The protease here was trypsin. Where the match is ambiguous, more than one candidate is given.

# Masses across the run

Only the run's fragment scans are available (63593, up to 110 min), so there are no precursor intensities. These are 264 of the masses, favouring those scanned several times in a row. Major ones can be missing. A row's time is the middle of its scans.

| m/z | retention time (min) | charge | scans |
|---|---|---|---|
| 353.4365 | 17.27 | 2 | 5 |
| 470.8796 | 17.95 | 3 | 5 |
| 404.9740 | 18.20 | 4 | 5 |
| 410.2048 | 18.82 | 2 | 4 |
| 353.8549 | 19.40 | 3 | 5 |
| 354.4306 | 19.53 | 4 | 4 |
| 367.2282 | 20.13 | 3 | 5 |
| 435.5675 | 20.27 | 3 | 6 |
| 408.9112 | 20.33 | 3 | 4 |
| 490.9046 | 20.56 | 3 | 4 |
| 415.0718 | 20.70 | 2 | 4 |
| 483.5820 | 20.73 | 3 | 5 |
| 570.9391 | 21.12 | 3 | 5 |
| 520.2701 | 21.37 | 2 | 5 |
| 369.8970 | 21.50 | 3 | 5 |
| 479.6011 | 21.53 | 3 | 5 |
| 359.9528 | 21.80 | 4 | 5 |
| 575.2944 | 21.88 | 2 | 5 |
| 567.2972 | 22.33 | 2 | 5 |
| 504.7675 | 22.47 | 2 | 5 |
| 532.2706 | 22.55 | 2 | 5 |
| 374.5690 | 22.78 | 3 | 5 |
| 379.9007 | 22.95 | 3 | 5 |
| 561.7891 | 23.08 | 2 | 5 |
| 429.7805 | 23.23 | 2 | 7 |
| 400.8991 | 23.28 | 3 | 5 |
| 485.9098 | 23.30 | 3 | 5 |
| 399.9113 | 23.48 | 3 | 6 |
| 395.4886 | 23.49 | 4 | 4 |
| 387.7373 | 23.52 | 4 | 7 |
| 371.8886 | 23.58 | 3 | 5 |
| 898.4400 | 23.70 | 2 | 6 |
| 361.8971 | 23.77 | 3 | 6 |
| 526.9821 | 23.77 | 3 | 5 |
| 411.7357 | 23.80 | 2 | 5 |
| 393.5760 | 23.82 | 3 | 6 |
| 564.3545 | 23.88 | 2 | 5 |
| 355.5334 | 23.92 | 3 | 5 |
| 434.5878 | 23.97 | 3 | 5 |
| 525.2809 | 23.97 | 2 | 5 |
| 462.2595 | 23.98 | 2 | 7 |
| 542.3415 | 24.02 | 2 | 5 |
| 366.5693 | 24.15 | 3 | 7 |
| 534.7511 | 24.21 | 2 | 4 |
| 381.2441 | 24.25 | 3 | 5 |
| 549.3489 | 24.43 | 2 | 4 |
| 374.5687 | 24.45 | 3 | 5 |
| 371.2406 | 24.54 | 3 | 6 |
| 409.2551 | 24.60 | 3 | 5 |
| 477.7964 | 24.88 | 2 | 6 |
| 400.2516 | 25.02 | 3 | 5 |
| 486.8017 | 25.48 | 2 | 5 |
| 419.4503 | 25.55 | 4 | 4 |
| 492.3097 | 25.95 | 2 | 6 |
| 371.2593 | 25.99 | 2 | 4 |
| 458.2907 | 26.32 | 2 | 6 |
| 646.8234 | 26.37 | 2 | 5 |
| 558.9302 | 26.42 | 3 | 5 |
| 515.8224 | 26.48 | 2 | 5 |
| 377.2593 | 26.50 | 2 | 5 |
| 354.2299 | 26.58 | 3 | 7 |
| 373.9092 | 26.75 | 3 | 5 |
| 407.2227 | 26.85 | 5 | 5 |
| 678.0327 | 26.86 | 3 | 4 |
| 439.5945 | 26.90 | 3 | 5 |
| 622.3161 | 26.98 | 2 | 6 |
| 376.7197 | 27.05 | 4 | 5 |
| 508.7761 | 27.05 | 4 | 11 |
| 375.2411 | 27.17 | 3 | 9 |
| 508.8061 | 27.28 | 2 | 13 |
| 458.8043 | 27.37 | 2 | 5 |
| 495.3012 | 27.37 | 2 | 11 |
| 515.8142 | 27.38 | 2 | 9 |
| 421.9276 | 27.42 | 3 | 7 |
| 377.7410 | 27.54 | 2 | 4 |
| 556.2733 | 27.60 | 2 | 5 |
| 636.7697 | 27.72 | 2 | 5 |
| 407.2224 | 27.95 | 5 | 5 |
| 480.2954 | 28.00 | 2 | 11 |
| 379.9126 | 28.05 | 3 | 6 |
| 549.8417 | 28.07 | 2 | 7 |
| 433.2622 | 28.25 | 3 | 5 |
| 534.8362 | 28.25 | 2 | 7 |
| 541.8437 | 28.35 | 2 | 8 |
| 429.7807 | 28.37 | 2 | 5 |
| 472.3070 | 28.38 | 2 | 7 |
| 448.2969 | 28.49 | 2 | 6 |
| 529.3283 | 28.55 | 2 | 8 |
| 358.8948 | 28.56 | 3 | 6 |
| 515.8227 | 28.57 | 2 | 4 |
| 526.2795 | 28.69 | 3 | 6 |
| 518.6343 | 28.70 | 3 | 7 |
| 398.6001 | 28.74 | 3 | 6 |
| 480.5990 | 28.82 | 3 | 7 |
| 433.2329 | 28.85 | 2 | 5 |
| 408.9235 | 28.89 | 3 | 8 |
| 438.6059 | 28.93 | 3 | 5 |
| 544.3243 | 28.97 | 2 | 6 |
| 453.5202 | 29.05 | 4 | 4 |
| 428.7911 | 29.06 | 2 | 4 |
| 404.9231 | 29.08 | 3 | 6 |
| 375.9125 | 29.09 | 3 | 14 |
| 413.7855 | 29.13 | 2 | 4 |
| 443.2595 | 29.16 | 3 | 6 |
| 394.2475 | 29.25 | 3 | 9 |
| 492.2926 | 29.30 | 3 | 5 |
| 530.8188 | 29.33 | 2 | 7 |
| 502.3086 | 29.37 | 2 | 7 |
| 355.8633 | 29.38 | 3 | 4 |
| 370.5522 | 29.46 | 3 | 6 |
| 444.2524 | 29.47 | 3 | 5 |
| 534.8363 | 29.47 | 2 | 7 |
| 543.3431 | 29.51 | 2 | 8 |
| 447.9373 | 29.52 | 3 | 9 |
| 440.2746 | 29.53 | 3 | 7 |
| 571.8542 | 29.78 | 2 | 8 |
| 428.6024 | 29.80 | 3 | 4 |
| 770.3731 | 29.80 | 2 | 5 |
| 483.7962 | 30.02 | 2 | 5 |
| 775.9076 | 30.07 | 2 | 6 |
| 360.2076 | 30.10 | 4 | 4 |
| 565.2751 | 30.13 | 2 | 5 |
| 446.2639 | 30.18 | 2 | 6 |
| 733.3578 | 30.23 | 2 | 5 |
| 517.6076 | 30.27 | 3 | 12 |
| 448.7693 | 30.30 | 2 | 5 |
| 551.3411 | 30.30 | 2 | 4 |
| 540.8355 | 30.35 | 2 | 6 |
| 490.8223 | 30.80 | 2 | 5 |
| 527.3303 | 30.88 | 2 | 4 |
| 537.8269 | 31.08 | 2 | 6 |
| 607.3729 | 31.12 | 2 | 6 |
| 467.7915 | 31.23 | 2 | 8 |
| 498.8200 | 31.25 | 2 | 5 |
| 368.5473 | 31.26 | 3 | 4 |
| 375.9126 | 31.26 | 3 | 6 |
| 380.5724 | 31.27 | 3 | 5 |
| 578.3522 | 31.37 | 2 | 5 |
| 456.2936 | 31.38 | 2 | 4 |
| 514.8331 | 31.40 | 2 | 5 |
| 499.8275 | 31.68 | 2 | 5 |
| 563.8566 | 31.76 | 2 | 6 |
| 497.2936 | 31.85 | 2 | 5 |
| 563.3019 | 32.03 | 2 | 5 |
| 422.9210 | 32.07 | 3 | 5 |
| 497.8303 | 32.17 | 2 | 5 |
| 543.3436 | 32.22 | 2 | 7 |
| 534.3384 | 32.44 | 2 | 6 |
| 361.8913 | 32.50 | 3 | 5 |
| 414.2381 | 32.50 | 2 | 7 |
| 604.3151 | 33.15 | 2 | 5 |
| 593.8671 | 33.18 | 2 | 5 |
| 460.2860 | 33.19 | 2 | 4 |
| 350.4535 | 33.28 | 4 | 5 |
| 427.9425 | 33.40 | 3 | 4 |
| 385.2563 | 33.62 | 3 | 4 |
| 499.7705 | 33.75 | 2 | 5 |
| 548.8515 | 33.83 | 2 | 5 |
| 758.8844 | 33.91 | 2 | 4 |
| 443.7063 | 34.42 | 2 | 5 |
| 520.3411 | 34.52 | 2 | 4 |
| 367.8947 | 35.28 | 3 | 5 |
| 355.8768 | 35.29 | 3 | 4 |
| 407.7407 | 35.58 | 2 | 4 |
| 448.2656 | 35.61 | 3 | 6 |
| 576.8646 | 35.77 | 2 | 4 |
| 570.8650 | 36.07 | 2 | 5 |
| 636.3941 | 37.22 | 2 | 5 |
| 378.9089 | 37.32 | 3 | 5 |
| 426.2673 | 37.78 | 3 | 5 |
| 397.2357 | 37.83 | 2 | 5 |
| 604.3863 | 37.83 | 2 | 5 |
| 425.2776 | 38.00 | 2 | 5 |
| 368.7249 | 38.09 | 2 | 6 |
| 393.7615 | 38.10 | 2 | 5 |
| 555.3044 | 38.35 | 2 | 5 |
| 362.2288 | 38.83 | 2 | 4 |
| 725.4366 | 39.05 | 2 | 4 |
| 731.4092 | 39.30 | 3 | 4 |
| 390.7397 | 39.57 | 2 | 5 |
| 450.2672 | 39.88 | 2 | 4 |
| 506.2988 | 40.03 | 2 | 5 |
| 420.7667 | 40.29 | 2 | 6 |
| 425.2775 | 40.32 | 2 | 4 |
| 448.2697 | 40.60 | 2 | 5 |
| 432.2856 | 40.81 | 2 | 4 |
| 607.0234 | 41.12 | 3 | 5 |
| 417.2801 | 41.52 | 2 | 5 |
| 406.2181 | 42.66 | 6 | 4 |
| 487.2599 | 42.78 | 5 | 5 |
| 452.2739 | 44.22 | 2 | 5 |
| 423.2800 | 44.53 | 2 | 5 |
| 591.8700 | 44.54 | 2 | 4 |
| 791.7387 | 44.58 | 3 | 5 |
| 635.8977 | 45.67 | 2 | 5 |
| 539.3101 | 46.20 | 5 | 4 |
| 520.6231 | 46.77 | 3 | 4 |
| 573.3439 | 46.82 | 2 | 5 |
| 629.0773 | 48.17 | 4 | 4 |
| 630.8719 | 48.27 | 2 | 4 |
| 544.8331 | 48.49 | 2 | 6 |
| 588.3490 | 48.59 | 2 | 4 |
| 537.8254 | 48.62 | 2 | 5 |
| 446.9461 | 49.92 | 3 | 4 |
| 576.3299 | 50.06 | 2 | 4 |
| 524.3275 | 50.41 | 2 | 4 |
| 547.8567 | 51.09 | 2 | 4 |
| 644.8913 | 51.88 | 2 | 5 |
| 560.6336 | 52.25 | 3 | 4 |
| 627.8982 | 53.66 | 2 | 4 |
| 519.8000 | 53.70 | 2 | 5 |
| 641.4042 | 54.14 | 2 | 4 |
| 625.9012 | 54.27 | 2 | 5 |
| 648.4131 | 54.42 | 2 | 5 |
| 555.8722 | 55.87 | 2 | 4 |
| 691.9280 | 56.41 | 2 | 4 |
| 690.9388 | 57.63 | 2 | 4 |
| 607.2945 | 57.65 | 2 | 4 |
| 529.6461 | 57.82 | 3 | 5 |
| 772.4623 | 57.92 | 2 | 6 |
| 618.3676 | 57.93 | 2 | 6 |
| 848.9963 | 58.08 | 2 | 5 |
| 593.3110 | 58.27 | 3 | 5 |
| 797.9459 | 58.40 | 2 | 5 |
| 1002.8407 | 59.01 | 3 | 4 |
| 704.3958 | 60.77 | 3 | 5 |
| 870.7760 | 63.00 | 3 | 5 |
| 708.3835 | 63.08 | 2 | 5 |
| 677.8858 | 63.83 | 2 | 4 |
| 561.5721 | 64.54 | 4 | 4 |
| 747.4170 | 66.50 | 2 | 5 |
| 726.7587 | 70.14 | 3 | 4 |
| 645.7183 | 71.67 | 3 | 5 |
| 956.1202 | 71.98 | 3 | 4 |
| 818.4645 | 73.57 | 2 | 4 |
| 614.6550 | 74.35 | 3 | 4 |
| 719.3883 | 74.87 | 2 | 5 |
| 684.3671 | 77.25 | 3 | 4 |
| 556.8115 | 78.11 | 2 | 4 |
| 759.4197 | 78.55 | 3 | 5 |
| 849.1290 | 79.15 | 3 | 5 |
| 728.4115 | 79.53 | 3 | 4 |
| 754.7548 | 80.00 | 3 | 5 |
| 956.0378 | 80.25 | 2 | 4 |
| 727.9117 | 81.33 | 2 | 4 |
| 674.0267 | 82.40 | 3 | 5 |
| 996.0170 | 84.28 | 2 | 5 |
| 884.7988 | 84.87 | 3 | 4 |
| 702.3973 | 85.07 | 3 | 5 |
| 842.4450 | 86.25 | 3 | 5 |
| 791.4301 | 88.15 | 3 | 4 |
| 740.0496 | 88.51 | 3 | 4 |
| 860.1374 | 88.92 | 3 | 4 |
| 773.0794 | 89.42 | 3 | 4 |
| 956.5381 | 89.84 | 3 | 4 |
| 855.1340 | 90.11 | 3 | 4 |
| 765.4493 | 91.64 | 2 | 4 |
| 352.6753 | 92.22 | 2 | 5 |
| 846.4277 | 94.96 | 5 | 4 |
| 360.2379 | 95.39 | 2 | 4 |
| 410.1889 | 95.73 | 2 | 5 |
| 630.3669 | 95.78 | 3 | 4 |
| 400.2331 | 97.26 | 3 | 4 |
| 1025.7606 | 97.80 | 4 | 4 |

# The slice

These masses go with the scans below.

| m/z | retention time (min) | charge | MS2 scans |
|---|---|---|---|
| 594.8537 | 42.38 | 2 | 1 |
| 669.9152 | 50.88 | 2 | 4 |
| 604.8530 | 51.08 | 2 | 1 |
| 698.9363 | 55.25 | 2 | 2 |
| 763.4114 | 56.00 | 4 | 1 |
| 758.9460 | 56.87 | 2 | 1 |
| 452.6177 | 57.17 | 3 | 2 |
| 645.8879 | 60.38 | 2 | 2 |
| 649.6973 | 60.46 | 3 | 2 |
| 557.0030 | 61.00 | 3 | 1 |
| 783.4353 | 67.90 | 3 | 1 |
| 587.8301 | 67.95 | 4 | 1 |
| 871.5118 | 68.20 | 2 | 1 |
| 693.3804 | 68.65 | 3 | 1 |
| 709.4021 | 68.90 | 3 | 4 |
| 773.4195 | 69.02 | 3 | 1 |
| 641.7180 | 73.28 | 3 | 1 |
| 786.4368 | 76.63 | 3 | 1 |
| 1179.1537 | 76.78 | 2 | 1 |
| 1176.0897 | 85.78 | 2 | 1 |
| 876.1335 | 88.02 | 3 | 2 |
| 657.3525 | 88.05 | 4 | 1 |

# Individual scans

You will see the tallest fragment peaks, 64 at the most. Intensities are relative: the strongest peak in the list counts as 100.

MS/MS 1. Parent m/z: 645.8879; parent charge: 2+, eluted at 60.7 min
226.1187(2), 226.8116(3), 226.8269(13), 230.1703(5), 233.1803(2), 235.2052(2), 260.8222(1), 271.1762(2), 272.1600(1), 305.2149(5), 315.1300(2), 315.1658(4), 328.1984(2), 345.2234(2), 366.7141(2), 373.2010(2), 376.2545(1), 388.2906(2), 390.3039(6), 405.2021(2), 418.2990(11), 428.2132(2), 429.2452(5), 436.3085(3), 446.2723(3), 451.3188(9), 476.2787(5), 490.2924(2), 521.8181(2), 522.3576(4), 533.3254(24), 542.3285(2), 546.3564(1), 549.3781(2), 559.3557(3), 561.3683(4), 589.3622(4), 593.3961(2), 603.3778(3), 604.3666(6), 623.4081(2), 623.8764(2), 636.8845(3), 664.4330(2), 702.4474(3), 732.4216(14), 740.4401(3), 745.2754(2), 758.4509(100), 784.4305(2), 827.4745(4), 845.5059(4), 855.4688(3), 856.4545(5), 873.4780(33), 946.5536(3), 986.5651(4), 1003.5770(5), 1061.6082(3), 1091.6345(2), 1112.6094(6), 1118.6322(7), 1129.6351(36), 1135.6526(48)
Fragment annotation: 345.2234 is y3 +GIR | 446.2723 is y4 +T | 559.3557 is y5 +I | 758.4509 is y7 +AQ | 873.4780 is y8 +N(deam) | 418.2990 is b1 +(tmtpro)-L | 533.3254 is b2 +N(deam) | 604.3666 is b3 +A | 732.4216 is b4 +Q | 845.5059 is b5 +I | 946.5536 is b6 +T | 1003.5770 is b7 +G | 271.1762 is y2-NH3 | 328.1984 is y3-NH3 | 429.2452 is y4-NH3 | 542.3285 is y5-NH3 | 740.4401 is y7-H2O | 855.4688 is y8-H2O | 856.4545 is y8-NH3 | 390.3039 is a1 | 636.8845 is prec-H2O++ | 272.1600 is internal ITG | 315.1300 is internal N(deam)AQ | 428.2132 is internal N(deam)AQI | 305.2149 is whole tag
First choice: (tmtpro)-LN(deam)AQITGIR, probability 99%

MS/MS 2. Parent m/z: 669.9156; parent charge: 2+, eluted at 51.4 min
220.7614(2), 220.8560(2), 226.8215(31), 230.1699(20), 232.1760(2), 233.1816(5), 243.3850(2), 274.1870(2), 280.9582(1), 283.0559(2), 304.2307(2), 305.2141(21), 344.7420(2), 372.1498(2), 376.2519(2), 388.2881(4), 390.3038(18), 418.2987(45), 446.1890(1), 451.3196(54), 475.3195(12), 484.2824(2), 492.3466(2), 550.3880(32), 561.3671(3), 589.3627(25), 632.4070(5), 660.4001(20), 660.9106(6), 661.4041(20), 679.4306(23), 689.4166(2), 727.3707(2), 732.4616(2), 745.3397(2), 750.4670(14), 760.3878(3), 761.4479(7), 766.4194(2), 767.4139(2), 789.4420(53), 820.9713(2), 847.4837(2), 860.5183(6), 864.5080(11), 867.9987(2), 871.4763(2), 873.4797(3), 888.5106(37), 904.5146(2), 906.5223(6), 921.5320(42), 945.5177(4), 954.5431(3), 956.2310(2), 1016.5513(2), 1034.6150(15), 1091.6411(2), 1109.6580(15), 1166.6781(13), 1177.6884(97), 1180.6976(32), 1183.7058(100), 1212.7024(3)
Fragment annotation: 451.3196 is y1 +K(tmtpro) | 550.3880 is y2 +V | 679.4306 is y3 +E | 750.4670 is y4 +A | 864.5080 is y5 +N | 921.5320 is y6 +G | 418.2987 is b1 +(tmtpro)-L | 475.3195 is b2 +G | 589.3627 is b3 +N | 660.4001 is b4 +A | 789.4420 is b5 +E | 888.5106 is b6 +V | 732.4616 is y4-H2O | 847.4837 is y5-NH3 | 871.4763 is b6-NH3 | 390.3038 is a1 | 561.3671 is a3 | 632.4070 is a4 | 761.4479 is a5 | 860.5183 is a6 | 660.9106 is prec-H2O++ | 661.4041 is prec-NH3++ | 372.1498 is internal GNAE | 305.2141 is whole tag
First choice: (tmtpro)-LGNAEVK(tmtpro), probability 99%

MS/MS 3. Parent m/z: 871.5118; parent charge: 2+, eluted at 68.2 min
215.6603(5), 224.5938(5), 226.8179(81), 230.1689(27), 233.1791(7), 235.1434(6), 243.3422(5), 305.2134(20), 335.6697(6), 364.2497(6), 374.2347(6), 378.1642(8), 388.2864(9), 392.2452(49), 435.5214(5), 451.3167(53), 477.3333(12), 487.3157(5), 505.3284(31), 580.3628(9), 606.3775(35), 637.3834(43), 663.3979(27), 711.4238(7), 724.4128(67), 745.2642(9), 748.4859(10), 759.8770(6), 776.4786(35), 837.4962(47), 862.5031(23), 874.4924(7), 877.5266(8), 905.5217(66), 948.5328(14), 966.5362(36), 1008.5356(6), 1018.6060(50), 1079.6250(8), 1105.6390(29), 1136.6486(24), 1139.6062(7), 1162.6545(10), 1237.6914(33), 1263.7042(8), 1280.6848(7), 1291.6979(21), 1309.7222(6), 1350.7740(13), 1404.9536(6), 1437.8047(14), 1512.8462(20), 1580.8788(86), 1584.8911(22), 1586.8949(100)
Fragment annotation: 451.3167 is y1 +K(tmtpro) | 580.3628 is y2 +E | 637.3834 is y3 +G | 724.4128 is y4 +S | 837.4962 is y5 +L | 966.5362 is y6 +E | 1079.6250 is y7 +L | 1136.6486 is y8 +G | 1237.6914 is y9 +T | 1350.7740 is y10 +I | 392.2452 is b1 +(tmtpro)-S | 505.3284 is b2 +I | 606.3775 is b3 +T | 663.3979 is b4 +G | 776.4786 is b5 +L | 905.5217 is b6 +E | 1018.6060 is b7 +L | 1105.6390 is b8 +S | 1162.6545 is b9 +G | 1291.6979 is b10 +E | 948.5328 is y6-H2O | 487.3157 is b2-H2O | 364.2497 is a1 | 477.3333 is a2 | 748.4859 is a5 | 877.5266 is a6 | 1263.7042 is a10 | 862.5031 is prec-H2O++ | 305.2134 is whole tag
First choice: (tmtpro)-SITGLELSGEK(tmtpro), probability 80%; alternatively (tmtpro)-SITGLEISGEK(tmtpro), probability 15%

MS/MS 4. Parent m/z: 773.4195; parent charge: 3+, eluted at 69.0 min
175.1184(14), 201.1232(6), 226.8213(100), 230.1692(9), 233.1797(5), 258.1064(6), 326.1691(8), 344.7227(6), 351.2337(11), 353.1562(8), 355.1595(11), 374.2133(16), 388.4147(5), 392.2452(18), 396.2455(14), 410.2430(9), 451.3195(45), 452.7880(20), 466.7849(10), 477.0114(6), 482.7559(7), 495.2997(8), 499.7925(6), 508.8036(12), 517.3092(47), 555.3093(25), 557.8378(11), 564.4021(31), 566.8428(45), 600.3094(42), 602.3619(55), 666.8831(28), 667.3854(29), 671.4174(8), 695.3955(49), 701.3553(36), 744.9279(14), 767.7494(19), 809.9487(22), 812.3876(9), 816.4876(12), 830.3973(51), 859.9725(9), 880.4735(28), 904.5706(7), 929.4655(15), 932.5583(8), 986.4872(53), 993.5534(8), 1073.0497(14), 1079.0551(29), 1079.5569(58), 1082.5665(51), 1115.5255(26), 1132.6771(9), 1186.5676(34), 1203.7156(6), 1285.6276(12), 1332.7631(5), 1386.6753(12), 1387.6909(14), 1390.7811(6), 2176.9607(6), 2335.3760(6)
Fragment annotation: 175.1184 is y1 +R | 374.2133 is y3 +QA | 600.3094 is y5 +PE | 701.3553 is y6 +T | 830.3973 is y7 +E | 929.4655 is y8 +V | 986.4872 is y9 +G | 1115.5255 is y10 +E | 1186.5676 is y11 +A | 1285.6276 is y12 +V | 1386.6753 is y13 +T | 344.7227 is b3++ +(tmtpro)-RLN | 410.2430 is b4++ +M | 932.5583 is b5 +L | 466.7849 is b5++ | 517.3092 is b6++ +T | 1132.6771 is b7 +V | 566.8428 is b7++ | 1203.7156 is b8 +A | 602.3619 is b8++ | 1332.7631 is b9 +E | 666.8831 is b9++ | 695.3955 is b10++ +G | 744.9279 is b11++ +V | 859.9725 is b13++ +ET | 812.3876 is y7-H2O | 671.4174 is b3-NH3 | 557.8378 is b7-H2O++ | 904.5706 is a5 | 767.7494 is prec-NH3+++ | 201.1232 is internal TV | 258.1064 is internal EQ | 355.1595 is internal PEQ | 667.3854 is b9++ 13C
First choice: (tmtpro)-RLNMLTVAEGVETPEQAR, probability 99%

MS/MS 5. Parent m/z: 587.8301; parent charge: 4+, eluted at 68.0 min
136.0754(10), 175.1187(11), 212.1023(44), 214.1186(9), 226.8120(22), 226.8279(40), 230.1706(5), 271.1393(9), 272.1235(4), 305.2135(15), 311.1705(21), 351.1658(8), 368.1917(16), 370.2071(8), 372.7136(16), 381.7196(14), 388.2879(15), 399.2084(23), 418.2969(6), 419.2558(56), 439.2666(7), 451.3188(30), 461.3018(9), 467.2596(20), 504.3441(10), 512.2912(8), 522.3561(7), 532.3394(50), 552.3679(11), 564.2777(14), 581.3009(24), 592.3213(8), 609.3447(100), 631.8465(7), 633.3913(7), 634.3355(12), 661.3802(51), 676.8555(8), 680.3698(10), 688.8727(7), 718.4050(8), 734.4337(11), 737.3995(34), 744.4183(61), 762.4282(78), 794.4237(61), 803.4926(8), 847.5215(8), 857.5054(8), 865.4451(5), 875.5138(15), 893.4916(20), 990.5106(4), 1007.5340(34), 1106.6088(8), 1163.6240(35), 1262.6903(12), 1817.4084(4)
Fragment annotation: 175.1187 is y1 +R | 399.2084 is y3 +SH | 512.2912 is y4 +I | 609.3447 is y5 +P | 737.3995 is y6 +Q | 794.4237 is y7 +G | 893.4916 is y8 +V | 1007.5340 is y9 +N | 1106.6088 is y10 +V | 1163.6240 is y11 +G | 1262.6903 is y12 +V | 631.8465 is y12++ | 688.8727 is y13++ +N | 419.2558 is b1 +(tmtpro)-N | 532.3394 is b2 +L | 661.3802 is b3 +E | 762.4282 is b4 +T | 875.5138 is b5 +I | 592.3213 is y5-NH3 | 990.5106 is y9-NH3 | 744.4183 is b4-H2O | 857.5054 is b5-H2O | 504.3441 is a2 | 633.3913 is a3 | 734.4337 is a4 | 847.5215 is a5 | 212.1023 is internal PN | 214.1186 is internal NV | 271.1393 is internal NVG | 311.1705 is internal PNV | 368.1917 is internal PNVG | 370.2071 is internal NVGV | 467.2596 is internal PNVGV | 581.3009 is internal PNVGVN | 305.2135 is whole tag
First choice: (tmtpro)-NLETIPNVGVNVGQPISHR, probability 99%

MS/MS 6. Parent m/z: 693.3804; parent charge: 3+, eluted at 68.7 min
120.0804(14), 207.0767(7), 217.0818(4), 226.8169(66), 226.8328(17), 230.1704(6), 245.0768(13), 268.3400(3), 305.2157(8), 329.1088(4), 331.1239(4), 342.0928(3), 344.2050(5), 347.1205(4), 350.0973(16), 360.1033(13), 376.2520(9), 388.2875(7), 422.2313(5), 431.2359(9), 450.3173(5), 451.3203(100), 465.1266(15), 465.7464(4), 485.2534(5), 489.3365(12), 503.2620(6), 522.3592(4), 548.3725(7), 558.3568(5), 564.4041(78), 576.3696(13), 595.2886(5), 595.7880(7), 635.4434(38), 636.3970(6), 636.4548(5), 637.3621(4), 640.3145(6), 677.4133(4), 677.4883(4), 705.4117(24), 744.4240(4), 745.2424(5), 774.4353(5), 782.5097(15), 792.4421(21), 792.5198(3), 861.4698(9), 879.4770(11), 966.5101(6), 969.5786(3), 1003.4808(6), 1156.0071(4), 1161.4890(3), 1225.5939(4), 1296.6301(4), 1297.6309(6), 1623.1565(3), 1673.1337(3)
Fragment annotation: none
First choice: unassigned

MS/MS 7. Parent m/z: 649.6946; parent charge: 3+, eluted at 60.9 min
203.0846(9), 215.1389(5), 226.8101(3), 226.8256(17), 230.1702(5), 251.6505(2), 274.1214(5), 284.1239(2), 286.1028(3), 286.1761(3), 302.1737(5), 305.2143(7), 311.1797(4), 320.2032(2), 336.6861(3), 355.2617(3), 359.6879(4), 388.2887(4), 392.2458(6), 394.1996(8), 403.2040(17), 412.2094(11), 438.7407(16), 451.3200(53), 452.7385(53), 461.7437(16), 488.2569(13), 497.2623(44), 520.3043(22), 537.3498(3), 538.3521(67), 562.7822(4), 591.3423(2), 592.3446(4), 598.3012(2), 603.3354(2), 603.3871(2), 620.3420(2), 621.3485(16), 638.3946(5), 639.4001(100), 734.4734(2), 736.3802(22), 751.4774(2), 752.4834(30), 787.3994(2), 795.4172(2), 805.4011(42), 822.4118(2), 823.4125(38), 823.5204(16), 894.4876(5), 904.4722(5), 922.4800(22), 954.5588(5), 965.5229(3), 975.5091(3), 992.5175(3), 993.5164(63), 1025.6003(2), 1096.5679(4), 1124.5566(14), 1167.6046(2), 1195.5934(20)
Fragment annotation: 451.3200 is y1 +K(tmtpro) | 538.3521 is y2 +S | 639.4001 is y3 +T | 320.2032 is y3++ | 752.4834 is y4 +I | 823.5204 is y5 +A | 954.5588 is y6 +M | 1025.6003 is y7 +A | 392.2458 is b1 +(tmtpro)-S | 520.3043 is b2 +Q | 621.3485 is b3 +T | 736.3802 is b4 +N(deam) | 823.4125 is b5 +S | 922.4800 is b6 +V | 993.5164 is b7 +A | 1124.5566 is b8 +M | 1195.5934 is b9 +A | 734.4734 is y4-H2O | 805.4011 is b5-H2O | 904.4722 is b6-H2O | 975.5091 is b7-H2O | 795.4172 is a5 | 894.4876 is a6 | 965.5229 is a7 | 1096.5679 is a8 | 1167.6046 is a9 | 203.0846 is internal AM | 215.1389 is internal IT | 274.1214 is internal AMA | 286.1761 is internal AIT | 302.1737 is internal ITS | 305.2143 is whole tag
First choice: (tmtpro)-SQTN(deam)SVAMAITSK(tmtpro), probability 99%

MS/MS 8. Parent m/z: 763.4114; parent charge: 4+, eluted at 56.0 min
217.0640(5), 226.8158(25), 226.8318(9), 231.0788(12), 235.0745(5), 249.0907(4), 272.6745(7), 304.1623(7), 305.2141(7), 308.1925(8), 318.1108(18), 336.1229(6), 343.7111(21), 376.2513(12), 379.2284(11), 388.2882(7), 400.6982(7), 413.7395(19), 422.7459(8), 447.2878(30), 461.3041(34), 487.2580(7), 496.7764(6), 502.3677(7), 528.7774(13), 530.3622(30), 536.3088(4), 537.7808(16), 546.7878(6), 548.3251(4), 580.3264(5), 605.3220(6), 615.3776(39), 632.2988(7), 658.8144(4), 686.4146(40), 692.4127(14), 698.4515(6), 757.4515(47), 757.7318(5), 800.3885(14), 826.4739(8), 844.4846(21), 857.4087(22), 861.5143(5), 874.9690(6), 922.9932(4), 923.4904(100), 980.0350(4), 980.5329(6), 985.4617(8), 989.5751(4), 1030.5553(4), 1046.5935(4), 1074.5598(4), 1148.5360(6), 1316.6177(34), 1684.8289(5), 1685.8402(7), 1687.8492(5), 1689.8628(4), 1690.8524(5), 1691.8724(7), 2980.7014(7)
Fragment annotation: 304.1623 is y2 +ER | 632.2988 is y6 | 800.3885 is y8 +PA | 400.6982 is y8++ | 857.4087 is y9 +G | 985.4617 is y10 +Q | 1148.5360 is y11 +Y | 1316.6177 is y13 +PA | 658.8144 is y13++ | 874.9690 is y14++ +K(tmtpro) | 923.4904 is y15++ +P | 980.0350 is y16++ +I | 1030.5553 is y17++ +T | 376.2513 is b1 +(tmtpro)-A | 447.2878 is b2 +A | 615.3776 is b4 +PA | 686.4146 is b5 +A | 757.4515 is b6 +A | 844.4846 is b7 +S | 826.4739 is b7-H2O | 1074.5598 is b9-H2O | 217.0640 is internal SM(ox)-H2O | 231.0788 is internal M(ox)T-H2O | 235.0745 is internal SM(ox) | 249.0907 is internal M(ox)T | 318.1108 is internal SM(ox)T-H2O | 336.1229 is internal SM(ox)T | 502.3677 is internal PK(tmtpro)-CO | 530.3622 is internal PK(tmtpro) | 698.4515 is internal PK(tmtpro)PA | 861.5143 is internal PK(tmtpro)PAY | 989.5751 is internal PK(tmtpro)PAYQ | 305.2141 is whole tag | 980.5329 is y16++ 13C
First choice: (tmtpro)-AAPAAASM(ox)TIPK(tmtpro)PAYQGPAGAAEER, probability 99%

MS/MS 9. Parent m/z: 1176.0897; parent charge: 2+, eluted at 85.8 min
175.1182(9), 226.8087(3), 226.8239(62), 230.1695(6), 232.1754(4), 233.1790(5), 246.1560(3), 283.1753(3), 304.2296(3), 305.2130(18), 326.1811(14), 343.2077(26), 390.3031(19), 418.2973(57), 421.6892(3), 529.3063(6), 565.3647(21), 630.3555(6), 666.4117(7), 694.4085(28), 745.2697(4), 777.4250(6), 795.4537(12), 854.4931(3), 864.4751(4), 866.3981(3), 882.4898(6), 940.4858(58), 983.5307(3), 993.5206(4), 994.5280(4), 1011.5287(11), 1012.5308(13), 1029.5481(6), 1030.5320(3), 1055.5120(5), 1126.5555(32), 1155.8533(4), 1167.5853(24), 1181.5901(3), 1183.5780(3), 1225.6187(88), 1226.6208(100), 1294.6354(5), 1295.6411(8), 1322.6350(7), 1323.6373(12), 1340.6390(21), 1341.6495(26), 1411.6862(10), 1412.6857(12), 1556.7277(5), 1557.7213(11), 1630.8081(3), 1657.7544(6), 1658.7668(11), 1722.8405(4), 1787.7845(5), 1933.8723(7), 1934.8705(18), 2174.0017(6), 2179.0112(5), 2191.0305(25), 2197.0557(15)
Fragment annotation: 175.1182 is y1 +R | 246.1560 is y2 +A | 343.2077 is y3 +P | 529.3063 is y5 +SV | 630.3555 is y6 +T | 777.4250 is y7 +F | 940.4858 is y8 +Y | 1055.5120 is y9 +D | 1225.6187 is y11 +GL | 1340.6390 is y12 +N(deam) | 1556.7277 is y14 +SE | 1657.7544 is y15 +T | 1933.8723 is y17 +FE | 418.2973 is b1 +(tmtpro)-L | 565.3647 is b2 +F | 694.4085 is b3 +E | 795.4537 is b4 +T | 882.4898 is b5 +S | 1011.5287 is b6 +E | 1126.5555 is b7 +N(deam) | 1183.5780 is b8 +G | 1411.6862 is b10 +LD | 326.1811 is y3-NH3 | 1322.6350 is y12-H2O | 864.4751 is b5-H2O | 993.5206 is b6-H2O | 1557.7213 is b11-NH3 | 390.3031 is a1 | 666.4117 is a3 | 854.4931 is a5 | 983.5307 is a6 | 305.2130 is whole tag | 994.5280 is b6-H2O 13C | 1012.5308 is b6 13C | 1226.6208 is y11 13C | 1341.6495 is y12 13C | 1412.6857 is b10 13C | 1658.7668 is y15 13C
First choice: (tmtpro)-LFETSEN(deam)GLDYFTSVPAR, probability 99%

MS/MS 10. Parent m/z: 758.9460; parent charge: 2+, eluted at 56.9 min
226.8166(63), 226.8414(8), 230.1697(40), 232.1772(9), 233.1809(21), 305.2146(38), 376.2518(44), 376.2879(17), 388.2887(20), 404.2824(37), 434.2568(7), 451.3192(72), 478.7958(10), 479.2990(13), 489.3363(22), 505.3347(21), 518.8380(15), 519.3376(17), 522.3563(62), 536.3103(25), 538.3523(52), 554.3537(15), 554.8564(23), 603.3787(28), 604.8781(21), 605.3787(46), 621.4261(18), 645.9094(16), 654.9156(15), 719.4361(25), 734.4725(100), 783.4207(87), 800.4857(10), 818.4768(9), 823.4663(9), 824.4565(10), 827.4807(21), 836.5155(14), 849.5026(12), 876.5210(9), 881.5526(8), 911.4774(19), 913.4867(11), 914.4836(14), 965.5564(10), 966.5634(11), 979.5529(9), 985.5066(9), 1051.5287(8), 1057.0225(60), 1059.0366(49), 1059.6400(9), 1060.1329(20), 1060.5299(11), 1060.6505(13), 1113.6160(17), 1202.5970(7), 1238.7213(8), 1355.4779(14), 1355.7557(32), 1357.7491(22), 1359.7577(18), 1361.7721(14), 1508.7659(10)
Fragment annotation: 451.3192 is y1 +K(tmtpro) | 538.3523 is y2 +S | 734.4725 is y4 +PV | 849.5026 is y5 +D | 1113.6160 is y7 +TY | 404.2824 is b1 +(tmtpro)-V | 505.3347 is b2 +T | 783.4207 is b4 +YD | 979.5529 is b6 +PV | 376.2879 is a1 | 305.2146 is whole tag
First choice: (tmtpro)-VTYDPVSK(tmtpro), probability 99%
Looks chimeric with: (tmtpro)-AINYGYTDDRVYSK(tmtpro) (3+, m/z 758.40): 489.3363 is b2 | 603.3787 is b3 | 800.4857 is y4 | 823.4663 is b5 | 1202.5970 is b8

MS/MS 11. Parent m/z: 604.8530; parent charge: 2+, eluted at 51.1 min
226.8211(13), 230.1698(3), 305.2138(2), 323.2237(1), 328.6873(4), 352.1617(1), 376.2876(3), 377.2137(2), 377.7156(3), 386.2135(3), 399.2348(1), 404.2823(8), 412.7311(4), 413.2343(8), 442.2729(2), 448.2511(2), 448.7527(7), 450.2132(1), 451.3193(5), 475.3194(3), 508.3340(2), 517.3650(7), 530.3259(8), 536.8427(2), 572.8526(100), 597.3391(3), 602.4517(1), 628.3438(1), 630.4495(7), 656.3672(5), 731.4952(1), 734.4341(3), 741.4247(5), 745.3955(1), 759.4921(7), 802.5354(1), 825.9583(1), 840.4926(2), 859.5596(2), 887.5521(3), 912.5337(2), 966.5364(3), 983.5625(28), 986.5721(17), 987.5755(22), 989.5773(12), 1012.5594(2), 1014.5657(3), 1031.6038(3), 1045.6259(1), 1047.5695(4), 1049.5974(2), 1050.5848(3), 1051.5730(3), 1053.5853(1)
Fragment annotation: 450.2132 is y3 +QM(ox)R | 404.2823 is b1 +(tmtpro)-V | 517.3650 is b2 +L | 630.4495 is b3 +I | 759.4921 is b4 +E | 887.5521 is b5 +Q | 386.2135 is y3-CH4SO | 628.3438 is y5-CH4SO | 741.4247 is y6-CH4SO | 376.2876 is a1 | 602.4517 is a3 | 731.4952 is a4 | 859.5596 is a5 | 572.8526 is prec-CH4SO++ | 305.2138 is whole tag
First choice: (tmtpro)-VLIEQM(ox)R, probability 90%

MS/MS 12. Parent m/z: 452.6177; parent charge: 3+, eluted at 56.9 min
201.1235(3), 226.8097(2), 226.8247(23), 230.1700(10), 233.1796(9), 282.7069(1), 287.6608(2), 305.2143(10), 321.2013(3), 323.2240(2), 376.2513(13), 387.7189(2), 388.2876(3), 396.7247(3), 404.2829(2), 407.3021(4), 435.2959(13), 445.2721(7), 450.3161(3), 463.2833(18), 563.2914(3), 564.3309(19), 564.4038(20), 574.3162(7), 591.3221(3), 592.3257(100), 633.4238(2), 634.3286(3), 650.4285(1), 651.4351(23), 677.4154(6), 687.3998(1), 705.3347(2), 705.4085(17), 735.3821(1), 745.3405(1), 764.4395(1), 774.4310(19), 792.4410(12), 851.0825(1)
Fragment annotation: 564.4038 is y2 +IK(tmtpro) | 282.7069 is y2++ | 651.4351 is y3 +S | 376.2513 is b1 +(tmtpro)-A | 463.2833 is b2 +S | 592.3257 is b3 +E | 705.4085 is b4 +I | 792.4410 is b5 +S | 633.4238 is y3-H2O | 445.2721 is b2-H2O | 574.3162 is b3-H2O | 687.3998 is b4-H2O | 774.4310 is b5-H2O | 564.3309 is a3 | 677.4154 is a4 | 201.1235 is internal IS | 305.2143 is whole tag
First choice: (tmtpro)-ASEISIK(tmtpro), probability 95%

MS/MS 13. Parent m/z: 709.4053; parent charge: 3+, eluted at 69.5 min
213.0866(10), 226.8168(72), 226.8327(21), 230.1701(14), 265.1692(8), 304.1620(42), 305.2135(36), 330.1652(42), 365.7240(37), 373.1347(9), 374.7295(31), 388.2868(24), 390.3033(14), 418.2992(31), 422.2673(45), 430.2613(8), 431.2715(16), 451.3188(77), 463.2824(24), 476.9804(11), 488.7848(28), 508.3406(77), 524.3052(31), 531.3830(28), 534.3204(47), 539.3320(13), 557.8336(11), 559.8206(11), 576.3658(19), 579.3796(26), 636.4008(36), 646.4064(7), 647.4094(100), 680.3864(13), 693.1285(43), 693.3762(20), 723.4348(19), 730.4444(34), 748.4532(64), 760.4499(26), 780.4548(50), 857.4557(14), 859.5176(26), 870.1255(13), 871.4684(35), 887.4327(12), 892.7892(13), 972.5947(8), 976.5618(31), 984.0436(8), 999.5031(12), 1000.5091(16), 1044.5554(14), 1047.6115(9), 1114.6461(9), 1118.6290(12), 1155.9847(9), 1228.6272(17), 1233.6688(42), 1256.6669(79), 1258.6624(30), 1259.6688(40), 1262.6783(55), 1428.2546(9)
Fragment annotation: 451.3188 is y1 +K(tmtpro) | 508.3406 is y2 +G | 579.3796 is y3 +A | 636.4008 is y4 +G | 723.4348 is y5 +S | 780.4548 is y6 +G | 463.2824 is b2 +(tmtpro)-TG | 534.3204 is b3 +A | 647.4094 is b4 +I | 748.4532 is b5 +T | 976.5618 is b7 +LD | 1047.6115 is b8 +A | 1118.6290 is b9 +A | 1233.6688 is b10 +D | 730.4444 is b5-H2O | 330.1652 is internal TLD | 373.1347 is internal DAAD | 305.2135 is whole tag
First choice: (tmtpro)-TGAITLDAADIGSGAGK(tmtpro), probability 99%

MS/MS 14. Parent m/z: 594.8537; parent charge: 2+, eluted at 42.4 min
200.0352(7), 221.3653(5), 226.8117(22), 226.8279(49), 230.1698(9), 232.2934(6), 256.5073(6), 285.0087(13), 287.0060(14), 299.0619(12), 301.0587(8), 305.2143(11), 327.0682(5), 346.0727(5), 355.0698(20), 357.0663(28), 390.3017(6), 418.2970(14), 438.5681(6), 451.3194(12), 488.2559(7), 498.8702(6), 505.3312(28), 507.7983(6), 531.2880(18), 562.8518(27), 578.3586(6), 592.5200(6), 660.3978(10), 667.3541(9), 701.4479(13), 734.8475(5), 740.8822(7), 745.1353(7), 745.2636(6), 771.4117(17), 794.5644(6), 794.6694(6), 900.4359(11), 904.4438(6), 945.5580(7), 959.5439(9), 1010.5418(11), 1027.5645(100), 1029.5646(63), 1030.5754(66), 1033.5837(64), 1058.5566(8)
Fragment annotation: 488.2559 is y4 | 771.4117 is y7 +SPV | 418.2970 is b1 +(tmtpro)-L | 505.3312 is b2 +S | 701.4479 is b4 +PV | 667.3541 is y6-NH3 | 390.3017 is a1 | 305.2143 is whole tag
First choice: (tmtpro)-LSPVNQAR, probability 90%

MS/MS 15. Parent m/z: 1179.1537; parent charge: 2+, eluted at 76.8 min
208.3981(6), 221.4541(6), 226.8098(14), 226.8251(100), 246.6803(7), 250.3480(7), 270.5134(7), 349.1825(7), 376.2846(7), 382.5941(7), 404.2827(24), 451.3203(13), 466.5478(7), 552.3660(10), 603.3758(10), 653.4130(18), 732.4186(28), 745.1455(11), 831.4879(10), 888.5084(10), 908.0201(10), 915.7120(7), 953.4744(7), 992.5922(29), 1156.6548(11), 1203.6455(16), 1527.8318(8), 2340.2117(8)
Fragment annotation: 451.3203 is y1 +K(tmtpro) | 552.3660 is y2 +T | 653.4130 is y3 +T | 992.5922 is y6 +PEI | 404.2827 is b1 +(tmtpro)-V | 603.3758 is b3 +AQ | 732.4186 is b4 +E | 831.4879 is b5 +V | 888.5084 is b6 +G | 376.2846 is a1
First choice: (tmtpro)-VAQEVGWQYPEITTK(tmtpro), probability 99%

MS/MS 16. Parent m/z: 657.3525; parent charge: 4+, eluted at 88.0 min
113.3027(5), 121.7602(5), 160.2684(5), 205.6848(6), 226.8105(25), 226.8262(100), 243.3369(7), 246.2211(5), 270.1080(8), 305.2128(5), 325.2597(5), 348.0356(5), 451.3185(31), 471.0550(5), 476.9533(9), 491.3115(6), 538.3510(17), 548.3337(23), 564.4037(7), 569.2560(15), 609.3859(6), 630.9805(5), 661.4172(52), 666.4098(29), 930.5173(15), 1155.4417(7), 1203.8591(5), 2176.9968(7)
Fragment annotation: 451.3185 is y1 +K(tmtpro) | 538.3510 is y2 +S | 609.3859 is y3 +A | 666.4098 is y4 +G | 491.3115 is b2 +(tmtpro)-SV | 548.3337 is b3 +G | 661.4172 is b4 +L | 930.5173 is b7 +PDG | 270.1080 is internal PDG | 569.2560 is internal PDGLAD | 305.2128 is whole tag
First choice: (tmtpro)-SVGLPDGLADMLADSDVGASK(tmtpro), probability 90%

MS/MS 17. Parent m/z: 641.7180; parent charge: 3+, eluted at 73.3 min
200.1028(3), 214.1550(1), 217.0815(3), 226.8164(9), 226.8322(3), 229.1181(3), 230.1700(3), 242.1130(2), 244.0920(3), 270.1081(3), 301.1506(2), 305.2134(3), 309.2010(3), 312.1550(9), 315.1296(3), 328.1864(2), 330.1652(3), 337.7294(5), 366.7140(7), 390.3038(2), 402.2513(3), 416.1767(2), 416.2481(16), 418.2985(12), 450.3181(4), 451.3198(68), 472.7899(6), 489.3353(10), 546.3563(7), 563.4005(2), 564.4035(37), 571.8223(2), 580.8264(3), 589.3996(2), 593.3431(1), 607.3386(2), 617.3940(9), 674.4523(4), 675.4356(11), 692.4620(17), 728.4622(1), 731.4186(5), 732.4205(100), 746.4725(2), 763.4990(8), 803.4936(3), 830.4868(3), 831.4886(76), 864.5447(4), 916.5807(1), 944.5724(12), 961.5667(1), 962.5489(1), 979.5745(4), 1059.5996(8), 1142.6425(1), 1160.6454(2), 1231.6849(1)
Fragment annotation: 451.3198 is y1 +K(tmtpro) | 564.4035 is y2 +I | 692.4620 is y3 +Q | 763.4990 is y4 +A | 864.5447 is y5 +T | 979.5745 is y6 +D | 418.2985 is b1 +(tmtpro)-L | 489.3353 is b2 +A | 546.3563 is b3 +G | 617.3940 is b4 +A | 732.4205 is b5 +D | 831.4886 is b6 +V | 944.5724 is b7 +I | 1059.5996 is b8 +D | 1160.6454 is b9 +T | 1231.6849 is b10 +A | 674.4523 is y3-H2O | 675.4356 is y3-NH3 | 746.4725 is y4-NH3 | 961.5667 is y6-H2O | 962.5489 is y6-NH3 | 1142.6425 is b9-H2O | 390.3038 is a1 | 589.3996 is a4 | 803.4936 is a6 | 916.5807 is a7 | 200.1028 is internal AQ | 217.0815 is internal DT | 229.1181 is internal ID | 244.0920 is internal GAD | 301.1506 is internal TAQ | 312.1550 is internal IDT-H2O | 315.1296 is internal AGAD | 328.1864 is internal DVI | 330.1652 is internal IDT | 416.1767 is internal DTAQ | 305.2134 is whole tag
First choice: (tmtpro)-LAGADVIDTAQIK(tmtpro), probability 99%

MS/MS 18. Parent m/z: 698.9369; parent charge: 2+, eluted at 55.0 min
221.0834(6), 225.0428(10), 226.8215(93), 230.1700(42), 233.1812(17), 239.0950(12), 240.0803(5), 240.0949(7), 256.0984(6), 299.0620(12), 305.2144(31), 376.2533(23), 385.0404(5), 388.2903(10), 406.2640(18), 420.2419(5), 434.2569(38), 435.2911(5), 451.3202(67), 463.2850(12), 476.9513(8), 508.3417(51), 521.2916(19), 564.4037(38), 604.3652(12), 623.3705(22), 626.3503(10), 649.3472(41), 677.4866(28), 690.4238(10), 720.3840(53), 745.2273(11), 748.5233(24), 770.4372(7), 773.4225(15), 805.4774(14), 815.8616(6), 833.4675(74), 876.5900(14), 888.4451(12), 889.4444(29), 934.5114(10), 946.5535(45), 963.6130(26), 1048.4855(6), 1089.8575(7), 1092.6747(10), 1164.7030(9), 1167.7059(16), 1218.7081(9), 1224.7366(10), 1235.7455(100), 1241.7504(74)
Fragment annotation: 451.3202 is y1 +K(tmtpro) | 564.4037 is y2 +L | 677.4866 is y3 +L | 748.5233 is y4 +A | 876.5900 is y5 +Q | 963.6130 is y6 +S | 434.2569 is b1 +(tmtpro)-E | 521.2916 is b2 +S | 649.3472 is b3 +Q | 720.3840 is b4 +A | 833.4675 is b5 +L | 946.5535 is b6 +L | 406.2640 is a1 | 805.4774 is a5 | 690.4238 is prec-NH3++ | 305.2144 is whole tag
First choice: (tmtpro)-ESQALLK(tmtpro), probability 99%

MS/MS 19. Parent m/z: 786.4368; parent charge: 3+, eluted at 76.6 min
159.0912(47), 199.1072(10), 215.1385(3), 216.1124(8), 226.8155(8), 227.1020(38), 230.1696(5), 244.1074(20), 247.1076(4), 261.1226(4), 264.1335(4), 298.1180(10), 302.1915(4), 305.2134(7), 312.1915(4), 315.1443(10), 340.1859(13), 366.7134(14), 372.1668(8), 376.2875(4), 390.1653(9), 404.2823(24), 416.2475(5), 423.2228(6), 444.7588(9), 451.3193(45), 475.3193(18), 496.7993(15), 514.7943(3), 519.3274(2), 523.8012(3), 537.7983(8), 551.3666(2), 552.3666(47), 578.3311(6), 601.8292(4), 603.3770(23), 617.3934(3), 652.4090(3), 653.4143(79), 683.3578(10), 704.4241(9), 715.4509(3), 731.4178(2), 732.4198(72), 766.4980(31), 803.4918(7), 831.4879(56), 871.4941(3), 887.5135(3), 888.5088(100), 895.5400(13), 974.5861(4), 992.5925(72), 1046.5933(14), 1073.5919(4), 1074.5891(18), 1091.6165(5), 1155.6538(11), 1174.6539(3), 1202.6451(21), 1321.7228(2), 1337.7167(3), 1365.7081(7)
The same neutral mass as scan 15, in a different charge state and at about the same time. Shared peaks include that scan's b3, b4, b5, b6, y1, y2, y3 and y6.
Fragment annotation: 451.3193 is y1 +K(tmtpro) | 552.3666 is y2 +T | 653.4143 is y3 +T | 766.4980 is y4 +I | 895.5400 is y5 +E | 992.5925 is y6 +P | 496.7993 is y6++ | 1155.6538 is y7 +Y | 578.3311 is y7++ | 404.2823 is b1 +(tmtpro)-V | 475.3193 is b2 +A | 603.3770 is b3 +Q | 732.4198 is b4 +E | 831.4879 is b5 +V | 888.5088 is b6 +G | 1074.5891 is b7 +W | 1202.6451 is b8 +Q | 1365.7081 is b9 +Y | 974.5861 is y6-H2O | 376.2875 is a1 | 704.4241 is a4 | 803.4918 is a5 | 1046.5933 is a7 | 1174.6539 is a8 | 1337.7167 is a9 | 199.1072 is internal PE-CO | 215.1385 is internal IT | 216.1124 is internal GW-CO | 227.1020 is internal PE | 244.1074 is internal GW | 261.1226 is internal YP | 315.1443 is internal WQ | 340.1859 is internal PEI | 372.1668 is internal GWQ | 390.1653 is internal YPE | 159.0912 is imm W | 305.2134 is whole tag
First choice: (tmtpro)-VAQEVGWQYPEITTK(tmtpro), probability 99%

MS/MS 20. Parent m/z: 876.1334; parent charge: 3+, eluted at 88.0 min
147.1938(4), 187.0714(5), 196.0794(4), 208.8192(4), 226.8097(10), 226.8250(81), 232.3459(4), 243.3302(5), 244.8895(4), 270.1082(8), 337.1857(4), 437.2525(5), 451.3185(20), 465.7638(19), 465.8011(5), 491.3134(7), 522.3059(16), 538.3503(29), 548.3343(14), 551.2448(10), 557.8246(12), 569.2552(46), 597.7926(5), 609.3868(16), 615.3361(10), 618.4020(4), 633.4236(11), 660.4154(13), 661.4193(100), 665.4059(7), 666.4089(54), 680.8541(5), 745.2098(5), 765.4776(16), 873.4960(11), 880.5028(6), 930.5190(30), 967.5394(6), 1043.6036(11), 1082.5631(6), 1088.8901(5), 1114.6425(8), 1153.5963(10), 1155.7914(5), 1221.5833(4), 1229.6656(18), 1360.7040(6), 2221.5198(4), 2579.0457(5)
Same neutral mass as scan 16, in a different charge state and at about the same time. Recurring here: scan 16's b2, b3, b4, b7, y1, y2, y3 and y4.
Fragment annotation: 451.3185 is y1 +K(tmtpro) | 538.3503 is y2 +S | 609.3868 is y3 +A | 666.4089 is y4 +G | 765.4776 is y5 +V | 880.5028 is y6 +D | 967.5394 is y7 +S | 1082.5631 is y8 +D | 1153.5963 is y9 +A | 491.3134 is b2 +(tmtpro)-SV | 548.3343 is b3 +G | 661.4193 is b4 +L | 873.4960 is b6 +PD | 930.5190 is b7 +G | 1043.6036 is b8 +L | 1114.6425 is b9 +A | 1229.6656 is b10 +D | 1360.7040 is b11 +M | 633.4236 is a4 | 187.0714 is internal AD | 270.1082 is internal PDG | 569.2552 is internal PDGLAD
First choice: (tmtpro)-SVGLPDGLADMLADSDVGASK(tmtpro), probability 99%

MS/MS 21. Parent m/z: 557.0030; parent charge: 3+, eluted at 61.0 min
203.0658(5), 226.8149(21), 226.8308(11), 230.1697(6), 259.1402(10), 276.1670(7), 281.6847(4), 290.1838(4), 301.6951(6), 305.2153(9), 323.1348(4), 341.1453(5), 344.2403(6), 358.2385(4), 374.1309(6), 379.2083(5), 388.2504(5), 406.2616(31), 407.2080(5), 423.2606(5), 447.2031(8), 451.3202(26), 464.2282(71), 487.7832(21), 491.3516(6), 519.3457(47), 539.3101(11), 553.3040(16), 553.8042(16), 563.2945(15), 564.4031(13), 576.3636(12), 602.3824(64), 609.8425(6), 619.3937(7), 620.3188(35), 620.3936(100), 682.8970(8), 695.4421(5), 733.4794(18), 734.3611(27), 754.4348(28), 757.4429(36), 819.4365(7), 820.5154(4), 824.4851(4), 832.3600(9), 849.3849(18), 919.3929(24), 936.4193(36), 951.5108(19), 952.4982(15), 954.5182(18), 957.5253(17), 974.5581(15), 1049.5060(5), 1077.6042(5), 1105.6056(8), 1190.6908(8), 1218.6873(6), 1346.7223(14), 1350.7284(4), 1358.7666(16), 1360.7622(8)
Fragment annotation: 451.3202 is y1 +K(tmtpro) | 564.4031 is y2 +L | 695.4421 is y3 +M | 824.4851 is y4 +E | 423.2606 is b5++ | 974.5581 is b6 +E | 487.7832 is b6++ | 1105.6056 is b7 +M | 553.3040 is b7++ | 1218.6873 is b8 +L | 609.8425 is b8++ | 1190.6908 is y8-H2O | 757.4429 is b4-NH3 | 957.5253 is b6-NH3 | 1077.6042 is a7 | 305.2153 is whole tag | 553.8042 is b7++ 13C
First choice: (tmtpro)-REIAAEMLK(tmtpro), probability 95%
Looks chimeric with: (tmtpro)-TLTISDNGVGMTR (3+, m/z 556.97): 276.1670 is y2 | 407.2080 is y3 | 464.2282 is y4 | 519.3457 is b2 | 563.2945 is y5 | 620.3188 is y6 | 620.3936 is b3 | 733.4794 is b4 | 734.3611 is y7 | 849.3849 is y8 | 936.4193 is y9 | 1049.5060 is y10

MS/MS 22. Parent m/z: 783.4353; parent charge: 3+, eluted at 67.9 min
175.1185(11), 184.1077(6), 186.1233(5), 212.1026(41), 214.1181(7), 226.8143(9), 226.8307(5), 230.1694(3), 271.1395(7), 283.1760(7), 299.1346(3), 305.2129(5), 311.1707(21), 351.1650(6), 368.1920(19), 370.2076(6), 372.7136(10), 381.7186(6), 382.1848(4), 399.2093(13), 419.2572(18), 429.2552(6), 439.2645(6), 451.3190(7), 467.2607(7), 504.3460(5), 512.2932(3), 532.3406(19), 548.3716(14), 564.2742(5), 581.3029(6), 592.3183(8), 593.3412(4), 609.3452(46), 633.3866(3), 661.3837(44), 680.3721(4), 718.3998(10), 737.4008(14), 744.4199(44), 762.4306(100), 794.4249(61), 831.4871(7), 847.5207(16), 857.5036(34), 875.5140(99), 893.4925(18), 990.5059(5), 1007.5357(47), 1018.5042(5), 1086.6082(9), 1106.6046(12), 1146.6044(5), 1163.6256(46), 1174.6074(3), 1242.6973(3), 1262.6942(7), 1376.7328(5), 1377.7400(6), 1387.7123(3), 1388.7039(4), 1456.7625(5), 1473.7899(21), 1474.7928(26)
Same neutral mass as scan 5, at another charge and at about the same time. Recurring here: that scan's y5, y6, y7, y8, y9, y10, y11 and y12.
Fragment annotation: 175.1185 is y1 +R | 399.2093 is y3 +SH | 512.2932 is y4 +I | 609.3452 is y5 +P | 737.4008 is y6 +Q | 794.4249 is y7 +G | 893.4925 is y8 +V | 1007.5357 is y9 +N | 1106.6046 is y10 +V | 1163.6256 is y11 +G | 1262.6942 is y12 +V | 1376.7328 is y13 +N | 1473.7899 is y14 +P | 419.2572 is b1 +(tmtpro)-N | 532.3406 is b2 +L | 661.3837 is b3 +E | 762.4306 is b4 +T | 875.5140 is b5 +I | 1086.6082 is b7 +PN | 1242.6973 is b9 +VG | 382.1848 is y3-NH3 | 592.3183 is y5-NH3 | 990.5059 is y9-NH3 | 1146.6044 is y11-NH3 | 1456.7625 is y14-NH3 | 744.4199 is b4-H2O | 857.5036 is b5-H2O | 504.3460 is a2 | 633.3866 is a3 | 847.5207 is a5 | 184.1077 is internal PN-CO | 186.1233 is internal NV-CO | 212.1026 is internal PN | 214.1181 is internal NV | 271.1395 is internal NVG | 311.1707 is internal PNV | 368.1920 is internal PNVG | 370.2076 is internal NVGV | 467.2607 is internal PNVGV | 581.3029 is internal PNVGVN | 305.2129 is whole tag | 1377.7400 is y13 13C | 1474.7928 is y14 13C
First choice: (tmtpro)-NLETIPNVGVNVGQPISHR, probability 99%

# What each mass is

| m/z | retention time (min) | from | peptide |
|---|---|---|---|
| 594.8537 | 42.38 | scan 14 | (tmtpro)-LSPVNQAR |
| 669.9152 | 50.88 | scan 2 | (tmtpro)-LGNAEVK(tmtpro) |
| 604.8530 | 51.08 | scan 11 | (tmtpro)-VLIEQM(ox)R |
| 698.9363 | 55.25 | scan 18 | (tmtpro)-ESQALLK(tmtpro) |
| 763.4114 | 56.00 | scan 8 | (tmtpro)-AAPAAASM(ox)TIPK(tmtpro)PAYQGPAGAAEER |
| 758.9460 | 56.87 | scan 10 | (tmtpro)-VTYDPVSK(tmtpro) |
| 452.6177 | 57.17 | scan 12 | (tmtpro)-ASEISIK(tmtpro) |
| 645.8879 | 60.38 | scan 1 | (tmtpro)-LN(deam)AQITGIR |
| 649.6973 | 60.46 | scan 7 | (tmtpro)-SQTN(deam)SVAMAITSK(tmtpro) |
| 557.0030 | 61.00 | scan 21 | (tmtpro)-REIAAEMLK(tmtpro) |
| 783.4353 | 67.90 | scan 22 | (tmtpro)-NLETIPNVGVNVGQPISHR |
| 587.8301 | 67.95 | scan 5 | (tmtpro)-NLETIPNVGVNVGQPISHR |
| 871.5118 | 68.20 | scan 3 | (tmtpro)-SITGLELSGEK(tmtpro) (I or L uncertain) |
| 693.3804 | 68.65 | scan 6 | unlabelled |
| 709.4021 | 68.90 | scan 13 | (tmtpro)-TGAITLDAADIGSGAGK(tmtpro) |
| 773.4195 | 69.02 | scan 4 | (tmtpro)-RLNMLTVAEGVETPEQAR |
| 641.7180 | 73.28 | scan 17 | (tmtpro)-LAGADVIDTAQIK(tmtpro) |
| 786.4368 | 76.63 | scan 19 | (tmtpro)-VAQEVGWQYPEITTK(tmtpro) |
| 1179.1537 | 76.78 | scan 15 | (tmtpro)-VAQEVGWQYPEITTK(tmtpro) |
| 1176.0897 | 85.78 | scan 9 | (tmtpro)-LFETSEN(deam)GLDYFTSVPAR |
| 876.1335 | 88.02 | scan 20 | (tmtpro)-SVGLPDGLADMLADSDVGASK(tmtpro) |
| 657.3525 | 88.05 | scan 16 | (tmtpro)-SVGLPDGLADMLADSDVGASK(tmtpro) |